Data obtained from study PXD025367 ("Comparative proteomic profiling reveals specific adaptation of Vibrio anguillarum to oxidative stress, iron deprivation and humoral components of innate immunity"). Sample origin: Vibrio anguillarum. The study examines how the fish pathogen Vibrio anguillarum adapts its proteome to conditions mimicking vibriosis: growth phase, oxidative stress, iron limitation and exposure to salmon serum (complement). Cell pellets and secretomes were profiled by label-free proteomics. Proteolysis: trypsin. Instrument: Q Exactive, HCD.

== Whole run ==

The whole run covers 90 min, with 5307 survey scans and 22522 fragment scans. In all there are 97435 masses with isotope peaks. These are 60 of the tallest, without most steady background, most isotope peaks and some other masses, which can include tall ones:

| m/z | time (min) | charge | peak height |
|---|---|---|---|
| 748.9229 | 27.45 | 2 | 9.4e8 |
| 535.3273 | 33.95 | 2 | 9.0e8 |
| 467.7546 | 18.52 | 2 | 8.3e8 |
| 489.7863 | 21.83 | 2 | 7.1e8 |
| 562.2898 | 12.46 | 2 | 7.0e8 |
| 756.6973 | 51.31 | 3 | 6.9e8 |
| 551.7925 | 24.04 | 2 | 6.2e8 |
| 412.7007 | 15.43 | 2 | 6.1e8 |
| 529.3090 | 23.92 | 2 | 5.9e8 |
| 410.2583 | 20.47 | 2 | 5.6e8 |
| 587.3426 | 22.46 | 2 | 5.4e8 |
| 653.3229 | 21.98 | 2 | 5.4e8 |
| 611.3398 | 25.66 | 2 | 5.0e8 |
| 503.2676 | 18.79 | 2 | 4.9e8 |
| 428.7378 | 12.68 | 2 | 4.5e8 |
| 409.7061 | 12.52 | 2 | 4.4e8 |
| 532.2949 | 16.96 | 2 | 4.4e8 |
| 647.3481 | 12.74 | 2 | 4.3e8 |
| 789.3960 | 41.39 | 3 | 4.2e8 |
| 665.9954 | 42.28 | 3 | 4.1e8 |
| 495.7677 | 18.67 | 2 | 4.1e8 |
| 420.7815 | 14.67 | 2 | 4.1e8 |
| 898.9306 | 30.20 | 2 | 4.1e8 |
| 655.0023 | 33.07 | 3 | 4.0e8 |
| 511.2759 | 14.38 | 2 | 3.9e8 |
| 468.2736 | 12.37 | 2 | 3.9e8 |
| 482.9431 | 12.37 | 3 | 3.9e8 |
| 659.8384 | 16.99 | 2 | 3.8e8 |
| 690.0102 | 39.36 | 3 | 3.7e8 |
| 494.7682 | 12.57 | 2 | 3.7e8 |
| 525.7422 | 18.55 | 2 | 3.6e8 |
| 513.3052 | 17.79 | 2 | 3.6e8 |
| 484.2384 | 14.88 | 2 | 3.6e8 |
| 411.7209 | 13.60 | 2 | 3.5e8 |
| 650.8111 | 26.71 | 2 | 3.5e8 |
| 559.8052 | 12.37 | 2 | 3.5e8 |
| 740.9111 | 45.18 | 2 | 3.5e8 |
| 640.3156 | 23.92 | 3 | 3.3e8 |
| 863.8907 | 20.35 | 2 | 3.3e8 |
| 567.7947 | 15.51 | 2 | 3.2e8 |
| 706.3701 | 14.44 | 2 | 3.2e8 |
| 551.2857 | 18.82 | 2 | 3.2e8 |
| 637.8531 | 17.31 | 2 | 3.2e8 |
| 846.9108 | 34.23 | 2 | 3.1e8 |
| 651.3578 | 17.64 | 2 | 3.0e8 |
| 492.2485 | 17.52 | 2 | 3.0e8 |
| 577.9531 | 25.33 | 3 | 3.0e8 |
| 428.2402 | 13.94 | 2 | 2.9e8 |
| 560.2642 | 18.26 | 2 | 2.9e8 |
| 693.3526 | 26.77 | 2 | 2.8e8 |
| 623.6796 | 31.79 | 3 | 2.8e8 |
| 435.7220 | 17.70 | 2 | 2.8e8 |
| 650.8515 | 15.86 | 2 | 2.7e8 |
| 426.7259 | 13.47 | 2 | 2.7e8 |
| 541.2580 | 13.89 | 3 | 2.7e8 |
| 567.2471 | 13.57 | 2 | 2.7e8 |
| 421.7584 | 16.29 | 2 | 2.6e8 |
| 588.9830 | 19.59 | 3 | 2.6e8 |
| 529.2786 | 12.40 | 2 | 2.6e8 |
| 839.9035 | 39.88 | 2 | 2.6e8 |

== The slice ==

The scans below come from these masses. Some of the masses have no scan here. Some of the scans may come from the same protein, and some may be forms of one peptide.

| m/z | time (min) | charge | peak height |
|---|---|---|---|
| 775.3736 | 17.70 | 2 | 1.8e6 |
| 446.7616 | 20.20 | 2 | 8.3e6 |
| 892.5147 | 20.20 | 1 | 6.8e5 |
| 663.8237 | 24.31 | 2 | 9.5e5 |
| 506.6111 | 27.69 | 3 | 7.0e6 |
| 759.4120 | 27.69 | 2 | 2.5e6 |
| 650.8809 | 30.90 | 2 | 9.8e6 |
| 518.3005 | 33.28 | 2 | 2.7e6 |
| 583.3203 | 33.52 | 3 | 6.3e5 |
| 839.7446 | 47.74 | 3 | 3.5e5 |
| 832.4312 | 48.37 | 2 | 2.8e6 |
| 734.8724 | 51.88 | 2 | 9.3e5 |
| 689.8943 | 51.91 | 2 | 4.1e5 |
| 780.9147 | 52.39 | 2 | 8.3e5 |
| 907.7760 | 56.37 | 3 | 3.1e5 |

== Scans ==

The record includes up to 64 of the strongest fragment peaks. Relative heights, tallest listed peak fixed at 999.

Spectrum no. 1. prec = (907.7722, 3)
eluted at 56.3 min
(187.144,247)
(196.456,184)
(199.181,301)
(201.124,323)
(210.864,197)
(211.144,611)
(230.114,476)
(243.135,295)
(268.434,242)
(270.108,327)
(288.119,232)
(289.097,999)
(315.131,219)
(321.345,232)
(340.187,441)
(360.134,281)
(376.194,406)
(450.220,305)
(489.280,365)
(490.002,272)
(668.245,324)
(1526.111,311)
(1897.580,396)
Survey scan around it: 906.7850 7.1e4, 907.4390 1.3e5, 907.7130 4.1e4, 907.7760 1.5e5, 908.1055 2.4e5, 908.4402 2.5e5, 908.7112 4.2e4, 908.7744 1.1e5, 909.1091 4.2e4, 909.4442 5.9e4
Annotated peaks: {"376.194": "y3", "489.280": "y4", "289.097": "b2", "360.134": "b3", "270.108": "int. EGT-H2O", "288.119": "int. EGT", "315.131": "int. EAN", "340.187": "int. PIE"}
Peptide matches:
#1 C[Carbamidomethyl]QAPLFDGAPIEGTEANFEALLNSR as its M+1 isotope, tentative
#2 C[Carbamidomethyl]QAPLFDGAPIEGTEAN[Deamidated]FEALLNSR, speculative
The 1 Da shift has two readings: isotope or deamidation.
From: Thioredoxin (trxC, A0ABR9Z6C3), if the peptide is right

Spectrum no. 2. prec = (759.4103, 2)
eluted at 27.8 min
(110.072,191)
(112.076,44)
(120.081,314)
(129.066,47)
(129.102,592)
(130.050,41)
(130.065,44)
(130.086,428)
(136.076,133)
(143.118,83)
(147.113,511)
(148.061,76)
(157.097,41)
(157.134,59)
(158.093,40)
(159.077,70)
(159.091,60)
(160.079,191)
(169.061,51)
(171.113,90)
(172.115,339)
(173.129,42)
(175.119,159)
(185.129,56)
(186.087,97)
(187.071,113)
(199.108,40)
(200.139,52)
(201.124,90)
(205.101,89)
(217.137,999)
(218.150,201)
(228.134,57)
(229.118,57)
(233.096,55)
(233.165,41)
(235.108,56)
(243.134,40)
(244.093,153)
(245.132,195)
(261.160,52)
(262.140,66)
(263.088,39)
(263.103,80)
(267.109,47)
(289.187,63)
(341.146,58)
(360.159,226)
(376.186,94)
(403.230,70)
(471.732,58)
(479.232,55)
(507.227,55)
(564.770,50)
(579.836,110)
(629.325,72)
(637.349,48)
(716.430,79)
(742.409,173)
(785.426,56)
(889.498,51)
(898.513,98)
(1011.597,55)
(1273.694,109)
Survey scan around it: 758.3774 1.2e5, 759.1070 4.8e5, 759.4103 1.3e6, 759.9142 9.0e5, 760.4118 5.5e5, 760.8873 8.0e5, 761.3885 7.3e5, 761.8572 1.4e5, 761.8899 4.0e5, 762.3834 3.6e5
Annotated peaks: {"147.113": "y1", "218.150": "y2", "289.187": "y3", "403.230": "y4", "629.325": "y6", "785.426": "y7", "898.513": "y8", "1011.597": "y9", "579.836": "y10++", "1273.694": "y11", "637.349": "y11++", "245.132": "b2", "360.159": "b3", "507.227": "b4", "889.498": "b7", "129.102": "y1-H2O", "130.086": "y1-NH3", "200.139": "y2-H2O", "201.124": "y2-NH3", "217.137": "a2", "479.232": "a4", "158.093": "int. NA-CO", "186.087": "int. NA", "229.118": "int. ID", "233.165": "int. FL-CO", "235.108": "int. DF-CO", "244.093": "int. EN", "261.160": "int. FL", "263.103": "int. DF", "341.146": "int. PEN", "376.186": "int. IDF", "120.081": "imm. F"}
Peptide matches:
#1 MIDFLLRPENAAK, firm
From: Putrescine-binding periplasmic protein (ERJ77_00295, A0AAW4B5N2)

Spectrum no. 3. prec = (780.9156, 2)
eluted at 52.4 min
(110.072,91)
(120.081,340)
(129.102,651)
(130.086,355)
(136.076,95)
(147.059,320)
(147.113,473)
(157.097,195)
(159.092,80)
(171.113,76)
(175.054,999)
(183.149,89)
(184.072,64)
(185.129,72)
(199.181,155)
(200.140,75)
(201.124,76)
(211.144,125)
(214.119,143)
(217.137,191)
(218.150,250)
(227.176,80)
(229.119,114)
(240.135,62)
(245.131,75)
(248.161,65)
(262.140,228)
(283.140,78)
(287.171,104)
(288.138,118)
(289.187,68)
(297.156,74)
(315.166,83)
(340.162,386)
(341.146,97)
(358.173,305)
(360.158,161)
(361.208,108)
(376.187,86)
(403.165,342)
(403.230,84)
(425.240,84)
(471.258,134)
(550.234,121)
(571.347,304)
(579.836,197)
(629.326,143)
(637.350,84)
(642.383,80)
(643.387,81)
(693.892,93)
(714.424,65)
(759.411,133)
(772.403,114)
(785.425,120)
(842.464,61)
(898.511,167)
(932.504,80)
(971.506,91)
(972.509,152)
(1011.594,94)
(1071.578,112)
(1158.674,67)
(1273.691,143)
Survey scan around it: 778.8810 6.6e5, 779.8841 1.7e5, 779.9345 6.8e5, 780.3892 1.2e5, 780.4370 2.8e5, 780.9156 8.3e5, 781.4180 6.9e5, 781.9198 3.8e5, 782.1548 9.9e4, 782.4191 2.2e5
Against scan 2, this peptide measures about 43.01 Da heavier. The peaks in common include scan 2's y4, y6, y7, y8, y9, y10++, y11 and y11++. Shifted by that mass: scan 2's b2 to 288.138, b3 to 403.165, b4 to 550.234, b7 to 932.504.
Annotated peaks: {"147.113": "y1", "218.150": "y2", "289.187": "y3", "403.230": "y4", "629.326": "y6", "315.166": "y6++", "785.425": "y7", "898.511": "y8", "1011.594": "y9", "1158.674": "y10", "579.836": "y10++", "1273.691": "y11", "637.350": "y11++", "693.892": "y12++", "175.054": "b1", "288.138": "b2", "403.165": "b3", "550.234": "b4", "932.504": "b7", "129.102": "y1-H2O", "130.086": "y1-NH3", "200.140": "y2-H2O", "201.124": "y2-NH3", "147.059": "a1", "772.403": "p-NH3++", "199.181": "int. LL-CO", "227.176": "int. LL", "229.119": "int. ID", "341.146": "int. PEN", "376.187": "int. IDF", "120.081": "imm. F"}
Peptide matches:
#1 [Carbamyl]-MIDFLLRPENAAK, good
From: Putrescine-binding periplasmic protein (ERJ77_00295, A0AAW4B5N2)

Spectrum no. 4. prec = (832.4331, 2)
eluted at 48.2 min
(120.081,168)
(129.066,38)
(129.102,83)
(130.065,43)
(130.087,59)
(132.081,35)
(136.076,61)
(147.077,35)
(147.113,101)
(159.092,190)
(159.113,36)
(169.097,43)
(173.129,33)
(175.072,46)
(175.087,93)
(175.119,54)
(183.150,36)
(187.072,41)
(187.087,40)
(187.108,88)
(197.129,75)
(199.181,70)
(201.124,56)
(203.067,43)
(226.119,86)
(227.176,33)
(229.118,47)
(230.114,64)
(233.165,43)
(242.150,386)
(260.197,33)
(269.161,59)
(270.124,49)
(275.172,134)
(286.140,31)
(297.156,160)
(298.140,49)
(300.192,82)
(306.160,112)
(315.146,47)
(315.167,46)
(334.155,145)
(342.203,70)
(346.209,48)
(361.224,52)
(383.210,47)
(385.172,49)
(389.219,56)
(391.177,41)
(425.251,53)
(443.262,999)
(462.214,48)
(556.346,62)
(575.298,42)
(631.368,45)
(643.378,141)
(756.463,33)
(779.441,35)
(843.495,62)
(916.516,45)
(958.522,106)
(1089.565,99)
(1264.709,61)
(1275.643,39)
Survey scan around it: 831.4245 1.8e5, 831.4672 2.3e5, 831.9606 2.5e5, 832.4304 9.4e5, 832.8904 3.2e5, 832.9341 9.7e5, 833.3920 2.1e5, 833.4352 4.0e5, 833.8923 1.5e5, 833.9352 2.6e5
Annotated peaks: {"147.113": "y1", "275.172": "y3", "346.209": "y4", "443.262": "y5", "556.346": "y6", "643.378": "y7", "756.463": "y8", "843.495": "y9", "958.522": "y10", "1089.565": "y11", "1275.643": "y12", "129.066": "b2", "242.150": "b3", "389.219": "b4", "575.298": "b5", "129.102": "y1-H2O", "130.087": "y1-NH3", "201.124": "y2-NH3", "361.224": "a4", "169.097": "int. PA", "175.072": "int. DS-CO", "203.067": "int. DS", "226.119": "int. PAG", "297.156": "int. PAGA", "306.160": "int. FW-CO", "334.155": "int. FW", "120.081": "imm. F", "159.092": "imm. W"}
Peptide matches:
#1 GAIFWMDSISIPAGAK, firm
From: Putrescine-binding periplasmic protein (ERJ77_00295, A0AAW4B5N2)

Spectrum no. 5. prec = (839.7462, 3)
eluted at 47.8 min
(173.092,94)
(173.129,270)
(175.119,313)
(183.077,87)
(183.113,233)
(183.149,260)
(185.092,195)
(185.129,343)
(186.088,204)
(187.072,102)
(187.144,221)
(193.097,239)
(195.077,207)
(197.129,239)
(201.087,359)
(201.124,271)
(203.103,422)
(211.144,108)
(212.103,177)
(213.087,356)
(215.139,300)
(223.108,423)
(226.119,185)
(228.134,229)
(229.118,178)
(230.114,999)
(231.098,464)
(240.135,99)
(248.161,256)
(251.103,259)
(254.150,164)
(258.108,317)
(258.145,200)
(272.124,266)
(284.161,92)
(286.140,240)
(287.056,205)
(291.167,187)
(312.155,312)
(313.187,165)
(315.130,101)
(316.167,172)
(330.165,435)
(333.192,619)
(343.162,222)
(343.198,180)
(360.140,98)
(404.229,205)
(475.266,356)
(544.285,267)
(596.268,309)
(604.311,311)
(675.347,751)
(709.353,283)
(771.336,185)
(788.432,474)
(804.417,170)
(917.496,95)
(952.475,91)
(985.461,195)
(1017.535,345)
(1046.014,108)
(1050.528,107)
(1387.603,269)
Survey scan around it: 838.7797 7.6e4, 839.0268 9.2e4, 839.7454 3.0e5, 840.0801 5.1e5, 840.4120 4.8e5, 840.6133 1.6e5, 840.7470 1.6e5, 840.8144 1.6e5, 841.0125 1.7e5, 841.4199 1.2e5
Annotated peaks: {"333.192": "y2", "404.229": "y3", "475.266": "y4", "604.311": "y5", "675.347": "y6", "788.432": "y7", "1017.535": "y9", "231.098": "b2", "360.140": "b3", "596.268": "b5", "709.353": "b6", "985.461": "b8", "1387.603": "b12", "316.167": "y2-NH3", "952.475": "y17-H2O++", "213.087": "b2-H2O", "203.103": "a2", "272.124": "int. AEA", "286.140": "int. DGI", "313.187": "int. QIA", "343.162": "int. AEAA", "343.198": "int. ITQ"}
Peptide matches:
#1 TEEVHIEFTEDGITQIAEAAWK, firm
From: ATP-dependent protease ATPase subunit HslU (hslU, A0A1Y0P3C9)

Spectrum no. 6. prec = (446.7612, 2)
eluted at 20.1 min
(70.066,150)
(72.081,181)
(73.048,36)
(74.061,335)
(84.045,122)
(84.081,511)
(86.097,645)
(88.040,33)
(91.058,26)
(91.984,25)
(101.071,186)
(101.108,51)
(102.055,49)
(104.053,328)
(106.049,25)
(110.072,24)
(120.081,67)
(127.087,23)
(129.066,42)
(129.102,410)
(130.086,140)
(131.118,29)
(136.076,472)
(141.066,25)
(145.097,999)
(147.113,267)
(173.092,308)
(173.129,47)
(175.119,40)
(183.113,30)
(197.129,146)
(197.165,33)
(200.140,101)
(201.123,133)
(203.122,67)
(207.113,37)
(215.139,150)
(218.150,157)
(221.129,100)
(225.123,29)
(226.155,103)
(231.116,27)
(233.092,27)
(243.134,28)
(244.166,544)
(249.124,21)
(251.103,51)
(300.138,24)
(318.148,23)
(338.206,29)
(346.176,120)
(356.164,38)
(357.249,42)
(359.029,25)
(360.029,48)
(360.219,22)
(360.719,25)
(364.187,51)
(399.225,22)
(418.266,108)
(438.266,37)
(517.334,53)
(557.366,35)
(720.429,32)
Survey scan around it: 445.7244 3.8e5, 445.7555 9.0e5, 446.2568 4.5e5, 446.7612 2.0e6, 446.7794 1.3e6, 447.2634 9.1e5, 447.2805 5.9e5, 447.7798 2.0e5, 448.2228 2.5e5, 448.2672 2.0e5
Annotated peaks: {"147.113": "y1", "244.166": "y2", "357.249": "y3", "557.366": "y5", "720.429": "y6", "360.719": "y6++", "173.092": "b2", "129.102": "y1-H2O", "130.086": "y1-NH3", "226.155": "y2-H2O", "318.148": "b3-H2O", "74.061": "a1", "145.097": "a2", "173.129": "int. SL-CO", "183.113": "int. SL-H2O", "201.123": "int. SL", "233.092": "int. YS-H2O", "251.103": "int. YS", "346.176": "int. YSL-H2O", "364.187": "int. YSL", "70.066": "imm. P", "84.081": "imm. K-NH3", "86.097": "imm. L/I", "101.108": "imm. K", "136.076": "imm. Y"}
Peptide matches:
#1 TAYSLLPK, firm
From: Putrescine-binding periplasmic protein (ERJ77_00295, A0AAW4B5N2)

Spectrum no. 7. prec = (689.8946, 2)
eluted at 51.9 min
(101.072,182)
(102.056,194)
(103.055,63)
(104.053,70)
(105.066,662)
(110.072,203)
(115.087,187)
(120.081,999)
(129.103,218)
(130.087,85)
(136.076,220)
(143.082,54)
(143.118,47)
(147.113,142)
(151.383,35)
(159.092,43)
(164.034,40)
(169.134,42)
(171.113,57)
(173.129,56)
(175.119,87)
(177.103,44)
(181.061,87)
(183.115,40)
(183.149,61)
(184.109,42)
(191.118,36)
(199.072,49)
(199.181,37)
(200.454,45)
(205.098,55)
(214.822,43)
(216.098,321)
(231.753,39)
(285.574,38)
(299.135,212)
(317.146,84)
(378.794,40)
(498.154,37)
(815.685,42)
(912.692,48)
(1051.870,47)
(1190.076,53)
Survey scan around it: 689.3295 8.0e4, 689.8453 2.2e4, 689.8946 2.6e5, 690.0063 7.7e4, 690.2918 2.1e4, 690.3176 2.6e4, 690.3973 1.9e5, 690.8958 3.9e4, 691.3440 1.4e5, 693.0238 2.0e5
Annotated peaks: nothing assigned
Peptide matches: not identified

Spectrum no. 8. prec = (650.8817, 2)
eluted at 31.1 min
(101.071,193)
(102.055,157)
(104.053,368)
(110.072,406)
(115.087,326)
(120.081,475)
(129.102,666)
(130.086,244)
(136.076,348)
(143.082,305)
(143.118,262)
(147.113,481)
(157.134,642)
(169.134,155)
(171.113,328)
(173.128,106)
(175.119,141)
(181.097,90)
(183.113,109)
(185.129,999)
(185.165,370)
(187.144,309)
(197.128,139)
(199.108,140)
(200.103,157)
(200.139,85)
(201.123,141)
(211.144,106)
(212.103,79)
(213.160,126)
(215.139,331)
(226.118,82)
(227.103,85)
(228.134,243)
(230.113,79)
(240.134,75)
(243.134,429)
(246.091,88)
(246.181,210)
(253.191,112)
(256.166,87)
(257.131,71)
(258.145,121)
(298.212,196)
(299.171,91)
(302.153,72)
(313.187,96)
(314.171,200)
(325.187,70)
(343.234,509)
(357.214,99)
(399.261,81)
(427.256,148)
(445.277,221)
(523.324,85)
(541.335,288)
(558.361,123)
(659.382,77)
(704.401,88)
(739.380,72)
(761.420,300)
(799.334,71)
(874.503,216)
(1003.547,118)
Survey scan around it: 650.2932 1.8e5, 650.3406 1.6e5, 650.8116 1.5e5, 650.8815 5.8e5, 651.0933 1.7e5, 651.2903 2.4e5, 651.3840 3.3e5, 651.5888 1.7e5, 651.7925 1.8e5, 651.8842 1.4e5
Annotated peaks: {"147.113": "y1", "246.181": "y2", "343.234": "y3", "541.335": "y5", "704.401": "y6", "761.420": "y7", "874.503": "y8", "1003.547": "y9", "185.129": "b2", "298.212": "b3", "427.256": "b4", "129.102": "y1-H2O", "130.086": "y1-NH3", "523.324": "y5-H2O", "157.134": "a2", "399.261": "a4", "314.171": "int. ALE", "102.055": "imm. E", "136.076": "imm. Y"}
Peptide matches:
#1 IALEIGYPTPVK, firm
From: Putrescine-binding periplasmic protein (ERJ77_00295, A0AAW4B5N2)

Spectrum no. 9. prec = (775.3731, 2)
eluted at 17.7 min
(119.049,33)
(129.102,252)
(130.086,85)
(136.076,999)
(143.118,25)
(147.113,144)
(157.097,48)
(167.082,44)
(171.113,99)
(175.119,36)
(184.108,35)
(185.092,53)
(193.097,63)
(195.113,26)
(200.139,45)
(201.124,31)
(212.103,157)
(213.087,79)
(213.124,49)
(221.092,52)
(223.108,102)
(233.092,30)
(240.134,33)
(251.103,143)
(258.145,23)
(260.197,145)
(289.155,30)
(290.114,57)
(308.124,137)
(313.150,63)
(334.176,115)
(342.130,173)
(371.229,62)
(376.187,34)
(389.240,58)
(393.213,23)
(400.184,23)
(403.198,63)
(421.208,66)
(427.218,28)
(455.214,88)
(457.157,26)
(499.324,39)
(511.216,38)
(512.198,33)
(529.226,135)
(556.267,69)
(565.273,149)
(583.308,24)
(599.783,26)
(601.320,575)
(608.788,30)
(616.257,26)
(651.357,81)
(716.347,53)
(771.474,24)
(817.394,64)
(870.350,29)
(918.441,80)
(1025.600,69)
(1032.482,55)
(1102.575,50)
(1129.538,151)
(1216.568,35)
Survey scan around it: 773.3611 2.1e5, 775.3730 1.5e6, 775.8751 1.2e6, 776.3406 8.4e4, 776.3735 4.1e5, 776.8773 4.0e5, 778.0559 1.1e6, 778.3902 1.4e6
Annotated peaks: {"147.113": "y1", "260.197": "y2", "389.240": "y3", "601.320": "y5", "716.347": "y6", "817.394": "y7", "918.441": "y8", "1032.482": "y9", "1129.538": "y10", "565.273": "y10++", "1216.568": "y11", "608.788": "y11++", "171.113": "b2", "334.176": "b3", "421.208": "b4", "129.102": "y1-H2O", "130.086": "y1-NH3", "371.229": "y3-H2O", "583.308": "y5-H2O", "556.267": "y10-H2O++", "599.783": "y11-H2O++", "403.198": "b4-H2O", "143.118": "a2", "393.213": "a4", "157.097": "int. SP-CO", "167.082": "int. SP-H2O", "184.108": "int. PN-CO", "185.092": "int. SP", "193.097": "int. GY-CO", "212.103": "int. PN", "213.087": "int. DP", "221.092": "int. GY", "223.108": "int. YS-CO", "233.092": "int. YS-H2O", "251.103": "int. YS", "290.114": "int. GYS-H2O", "308.124": "int. GYS", "313.150": "int. PNT", "342.130": "int. PDE", "400.184": "int. SPNT", "455.214": "int. PDEI", "457.157": "int. DPDE", "529.226": "int. PNTTD", "136.076": "imm. Y"}
Peptide matches:
#1 LGYSPNTTDPDEIK, firm
From: Putrescine-binding periplasmic protein (ERJ77_00295, A0AAW4B5N2)

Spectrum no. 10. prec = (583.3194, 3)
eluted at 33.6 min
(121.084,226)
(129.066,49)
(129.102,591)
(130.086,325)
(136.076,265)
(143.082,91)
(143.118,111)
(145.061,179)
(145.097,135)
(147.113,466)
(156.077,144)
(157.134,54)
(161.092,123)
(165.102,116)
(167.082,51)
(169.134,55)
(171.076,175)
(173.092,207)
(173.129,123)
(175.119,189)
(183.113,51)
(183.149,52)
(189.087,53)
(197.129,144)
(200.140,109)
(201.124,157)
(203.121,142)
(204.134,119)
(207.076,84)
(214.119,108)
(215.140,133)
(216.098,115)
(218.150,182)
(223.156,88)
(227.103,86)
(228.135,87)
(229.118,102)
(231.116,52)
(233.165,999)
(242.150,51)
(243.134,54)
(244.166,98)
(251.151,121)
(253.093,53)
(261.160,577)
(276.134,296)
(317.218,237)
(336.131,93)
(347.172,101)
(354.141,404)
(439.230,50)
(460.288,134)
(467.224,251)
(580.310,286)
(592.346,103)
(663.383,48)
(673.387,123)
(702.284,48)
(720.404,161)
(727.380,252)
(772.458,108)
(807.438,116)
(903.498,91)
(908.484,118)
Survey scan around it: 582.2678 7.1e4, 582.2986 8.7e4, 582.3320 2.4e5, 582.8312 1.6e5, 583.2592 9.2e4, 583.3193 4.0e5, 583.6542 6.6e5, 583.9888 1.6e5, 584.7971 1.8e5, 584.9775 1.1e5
Annotated peaks: {"147.113": "y1", "218.150": "y2", "317.218": "y3", "592.346": "y5", "663.383": "y6", "720.404": "y7", "807.438": "y8", "908.484": "y9", "354.141": "b3", "467.224": "b4", "580.310": "b5", "727.380": "b6", "129.102": "y1-H2O", "130.086": "y1-NH3", "200.140": "y2-H2O", "201.124": "y2-NH3", "336.131": "b3-H2O", "189.087": "a2", "439.230": "a4", "216.098": "int. SGA", "276.134": "int. GAF", "347.172": "int. AFQ"}
Peptide matches:
#1 TDHILFITSGAFQVAK, firm
From: ATP-dependent protease ATPase subunit HslU (hslU, A0A1Y0P3C9)

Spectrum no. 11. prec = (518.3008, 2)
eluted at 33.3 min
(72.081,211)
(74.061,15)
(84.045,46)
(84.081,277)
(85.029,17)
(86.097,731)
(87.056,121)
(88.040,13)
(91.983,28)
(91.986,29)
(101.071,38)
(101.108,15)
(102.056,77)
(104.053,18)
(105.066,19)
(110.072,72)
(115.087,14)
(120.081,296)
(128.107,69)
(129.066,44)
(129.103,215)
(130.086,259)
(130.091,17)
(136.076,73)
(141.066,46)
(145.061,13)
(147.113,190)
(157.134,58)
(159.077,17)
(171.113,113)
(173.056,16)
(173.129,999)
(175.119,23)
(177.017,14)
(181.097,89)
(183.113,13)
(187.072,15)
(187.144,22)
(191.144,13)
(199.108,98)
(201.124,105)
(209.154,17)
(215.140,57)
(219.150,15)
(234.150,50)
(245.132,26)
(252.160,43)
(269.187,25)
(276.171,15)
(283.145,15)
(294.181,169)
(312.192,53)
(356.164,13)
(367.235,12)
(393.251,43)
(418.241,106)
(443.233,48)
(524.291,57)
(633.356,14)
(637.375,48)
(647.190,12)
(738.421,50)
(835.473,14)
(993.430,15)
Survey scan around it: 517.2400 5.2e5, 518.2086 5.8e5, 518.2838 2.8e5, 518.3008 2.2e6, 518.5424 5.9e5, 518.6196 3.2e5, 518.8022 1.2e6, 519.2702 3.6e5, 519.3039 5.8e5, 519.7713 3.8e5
Annotated peaks: {"147.113": "y1", "294.181": "y2", "393.251": "y3", "524.291": "y4", "637.375": "y5", "738.421": "y6", "835.473": "y7", "418.241": "y7++", "201.124": "b2", "129.103": "y1-H2O", "130.086": "y1-NH3", "276.171": "y2-H2O", "183.113": "b2-H2O", "173.129": "a2", "171.113": "int. PT-CO", "181.097": "int. PT-H2O", "187.144": "int. TI-CO", "199.108": "int. PT", "215.140": "int. TI", "245.132": "int. IM", "312.192": "int. IPT", "443.233": "int. PTIM", "72.081": "imm. V", "74.061": "imm. T", "84.081": "imm. K-NH3", "86.097": "imm. L/I", "101.108": "imm. K", "104.053": "imm. M", "120.081": "imm. F"}
Peptide matches:
#1 SIPTIMVFK, firm
From: Thioredoxin (trxC, A0ABR9Z6C3)

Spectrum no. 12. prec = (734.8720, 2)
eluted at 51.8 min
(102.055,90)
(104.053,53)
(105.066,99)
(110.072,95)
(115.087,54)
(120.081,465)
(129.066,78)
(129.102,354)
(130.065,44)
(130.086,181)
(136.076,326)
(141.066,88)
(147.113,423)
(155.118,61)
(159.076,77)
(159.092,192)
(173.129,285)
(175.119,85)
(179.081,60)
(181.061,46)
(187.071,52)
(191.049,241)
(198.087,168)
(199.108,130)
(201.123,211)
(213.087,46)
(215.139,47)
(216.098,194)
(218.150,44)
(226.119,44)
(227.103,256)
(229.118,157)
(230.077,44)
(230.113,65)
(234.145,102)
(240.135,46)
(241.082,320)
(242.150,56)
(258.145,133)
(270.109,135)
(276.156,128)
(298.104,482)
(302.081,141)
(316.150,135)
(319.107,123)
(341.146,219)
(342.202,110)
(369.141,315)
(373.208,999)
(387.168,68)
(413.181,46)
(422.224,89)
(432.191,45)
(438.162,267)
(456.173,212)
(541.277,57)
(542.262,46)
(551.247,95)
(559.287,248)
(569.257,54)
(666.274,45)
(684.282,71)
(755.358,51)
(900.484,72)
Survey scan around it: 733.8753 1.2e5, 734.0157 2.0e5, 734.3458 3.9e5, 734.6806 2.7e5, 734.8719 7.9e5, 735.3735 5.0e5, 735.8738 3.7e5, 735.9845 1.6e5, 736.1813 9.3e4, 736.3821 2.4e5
Annotated peaks: {"147.113": "y1", "276.156": "y2", "373.208": "y3", "559.287": "y4", "900.484": "y7", "241.082": "b2", "298.104": "b3", "369.141": "b4", "456.173": "b5", "569.257": "b6", "684.282": "b7", "129.102": "y1-H2O", "130.086": "y1-NH3", "258.145": "y2-H2O", "541.277": "y4-H2O", "542.262": "y4-NH3", "438.162": "b5-H2O", "551.247": "b6-H2O", "666.274": "b7-H2O", "213.087": "a2", "270.109": "a3", "341.146": "a4", "129.066": "int. GA", "141.066": "int. AS-H2O", "159.076": "int. AS", "173.129": "int. SI-CO", "187.071": "int. EG", "198.087": "int. GAS-H2O", "199.108": "int. PE-CO", "201.123": "int. SI", "216.098": "int. GAS", "227.103": "int. PE", "229.118": "int. ID", "316.150": "int. SID", "342.202": "int. IDI", "413.181": "int. WPE", "102.055": "imm. E", "159.092": "imm. W"}
Peptide matches:
#1 [Gln->pyro-Glu]-QEGASIDIIWPEK, firm
From: Putrescine-binding periplasmic protein (ERJ77_00295, A0AAW4B5N2)

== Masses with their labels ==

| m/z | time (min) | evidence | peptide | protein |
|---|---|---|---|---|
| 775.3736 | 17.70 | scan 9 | LGYSPNTTDPDEIK | Putrescine-binding periplasmic protein (A0AAW4B5N2) |
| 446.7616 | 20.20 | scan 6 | TAYSLLPK | Putrescine-binding periplasmic protein (A0AAW4B5N2) |
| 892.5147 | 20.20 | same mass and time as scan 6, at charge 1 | TAYSLLPK | Putrescine-binding periplasmic protein (A0AAW4B5N2) |
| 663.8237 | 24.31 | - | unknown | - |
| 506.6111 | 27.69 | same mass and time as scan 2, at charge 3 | MIDFLLRPENAAK | Putrescine-binding periplasmic protein (A0AAW4B5N2) |
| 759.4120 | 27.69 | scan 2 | MIDFLLRPENAAK | Putrescine-binding periplasmic protein (A0AAW4B5N2) |
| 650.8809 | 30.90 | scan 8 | IALEIGYPTPVK | Putrescine-binding periplasmic protein (A0AAW4B5N2) |
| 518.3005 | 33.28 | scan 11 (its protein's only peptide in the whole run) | SIPTIMVFK | trxC (rests on one peptide) |
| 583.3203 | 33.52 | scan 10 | TDHILFITSGAFQVAK | hslU |
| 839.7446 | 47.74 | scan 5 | TEEVHIEFTEDGITQIAEAAWK | hslU |
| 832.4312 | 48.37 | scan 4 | GAIFWMDSISIPAGAK | Putrescine-binding periplasmic protein (A0AAW4B5N2) |
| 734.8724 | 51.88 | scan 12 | [Gln->pyro-Glu]-QEGASIDIIWPEK | Putrescine-binding periplasmic protein (A0AAW4B5N2) |
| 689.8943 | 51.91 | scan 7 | unknown | - |
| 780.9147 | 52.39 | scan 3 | [Carbamyl]-MIDFLLRPENAAK | Putrescine-binding periplasmic protein (A0AAW4B5N2) |
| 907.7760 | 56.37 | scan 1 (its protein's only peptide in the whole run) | C[Carbamidomethyl]QAPLFDGAPIEGTEANFEALLNSR as its M+1 isotope (only a guess) | trxC, if the peptide is right (rests on one peptide) |

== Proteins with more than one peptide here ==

- Scans 2, 3, 4, 6, 8, 9 and 12: 6 peptides of Putrescine-binding periplasmic protein (ERJ77_00295, A0AAW4B5N2). These scans cover residues 177-190, 235-263 and 271-303 of its 345 residues.
- Scans 5 and 10: 2 peptides of ATP-dependent protease ATPase subunit HslU (hslU, A0A1Y0P3C9). These scans cover residues 299-314 and 361-382 of its 443 residues.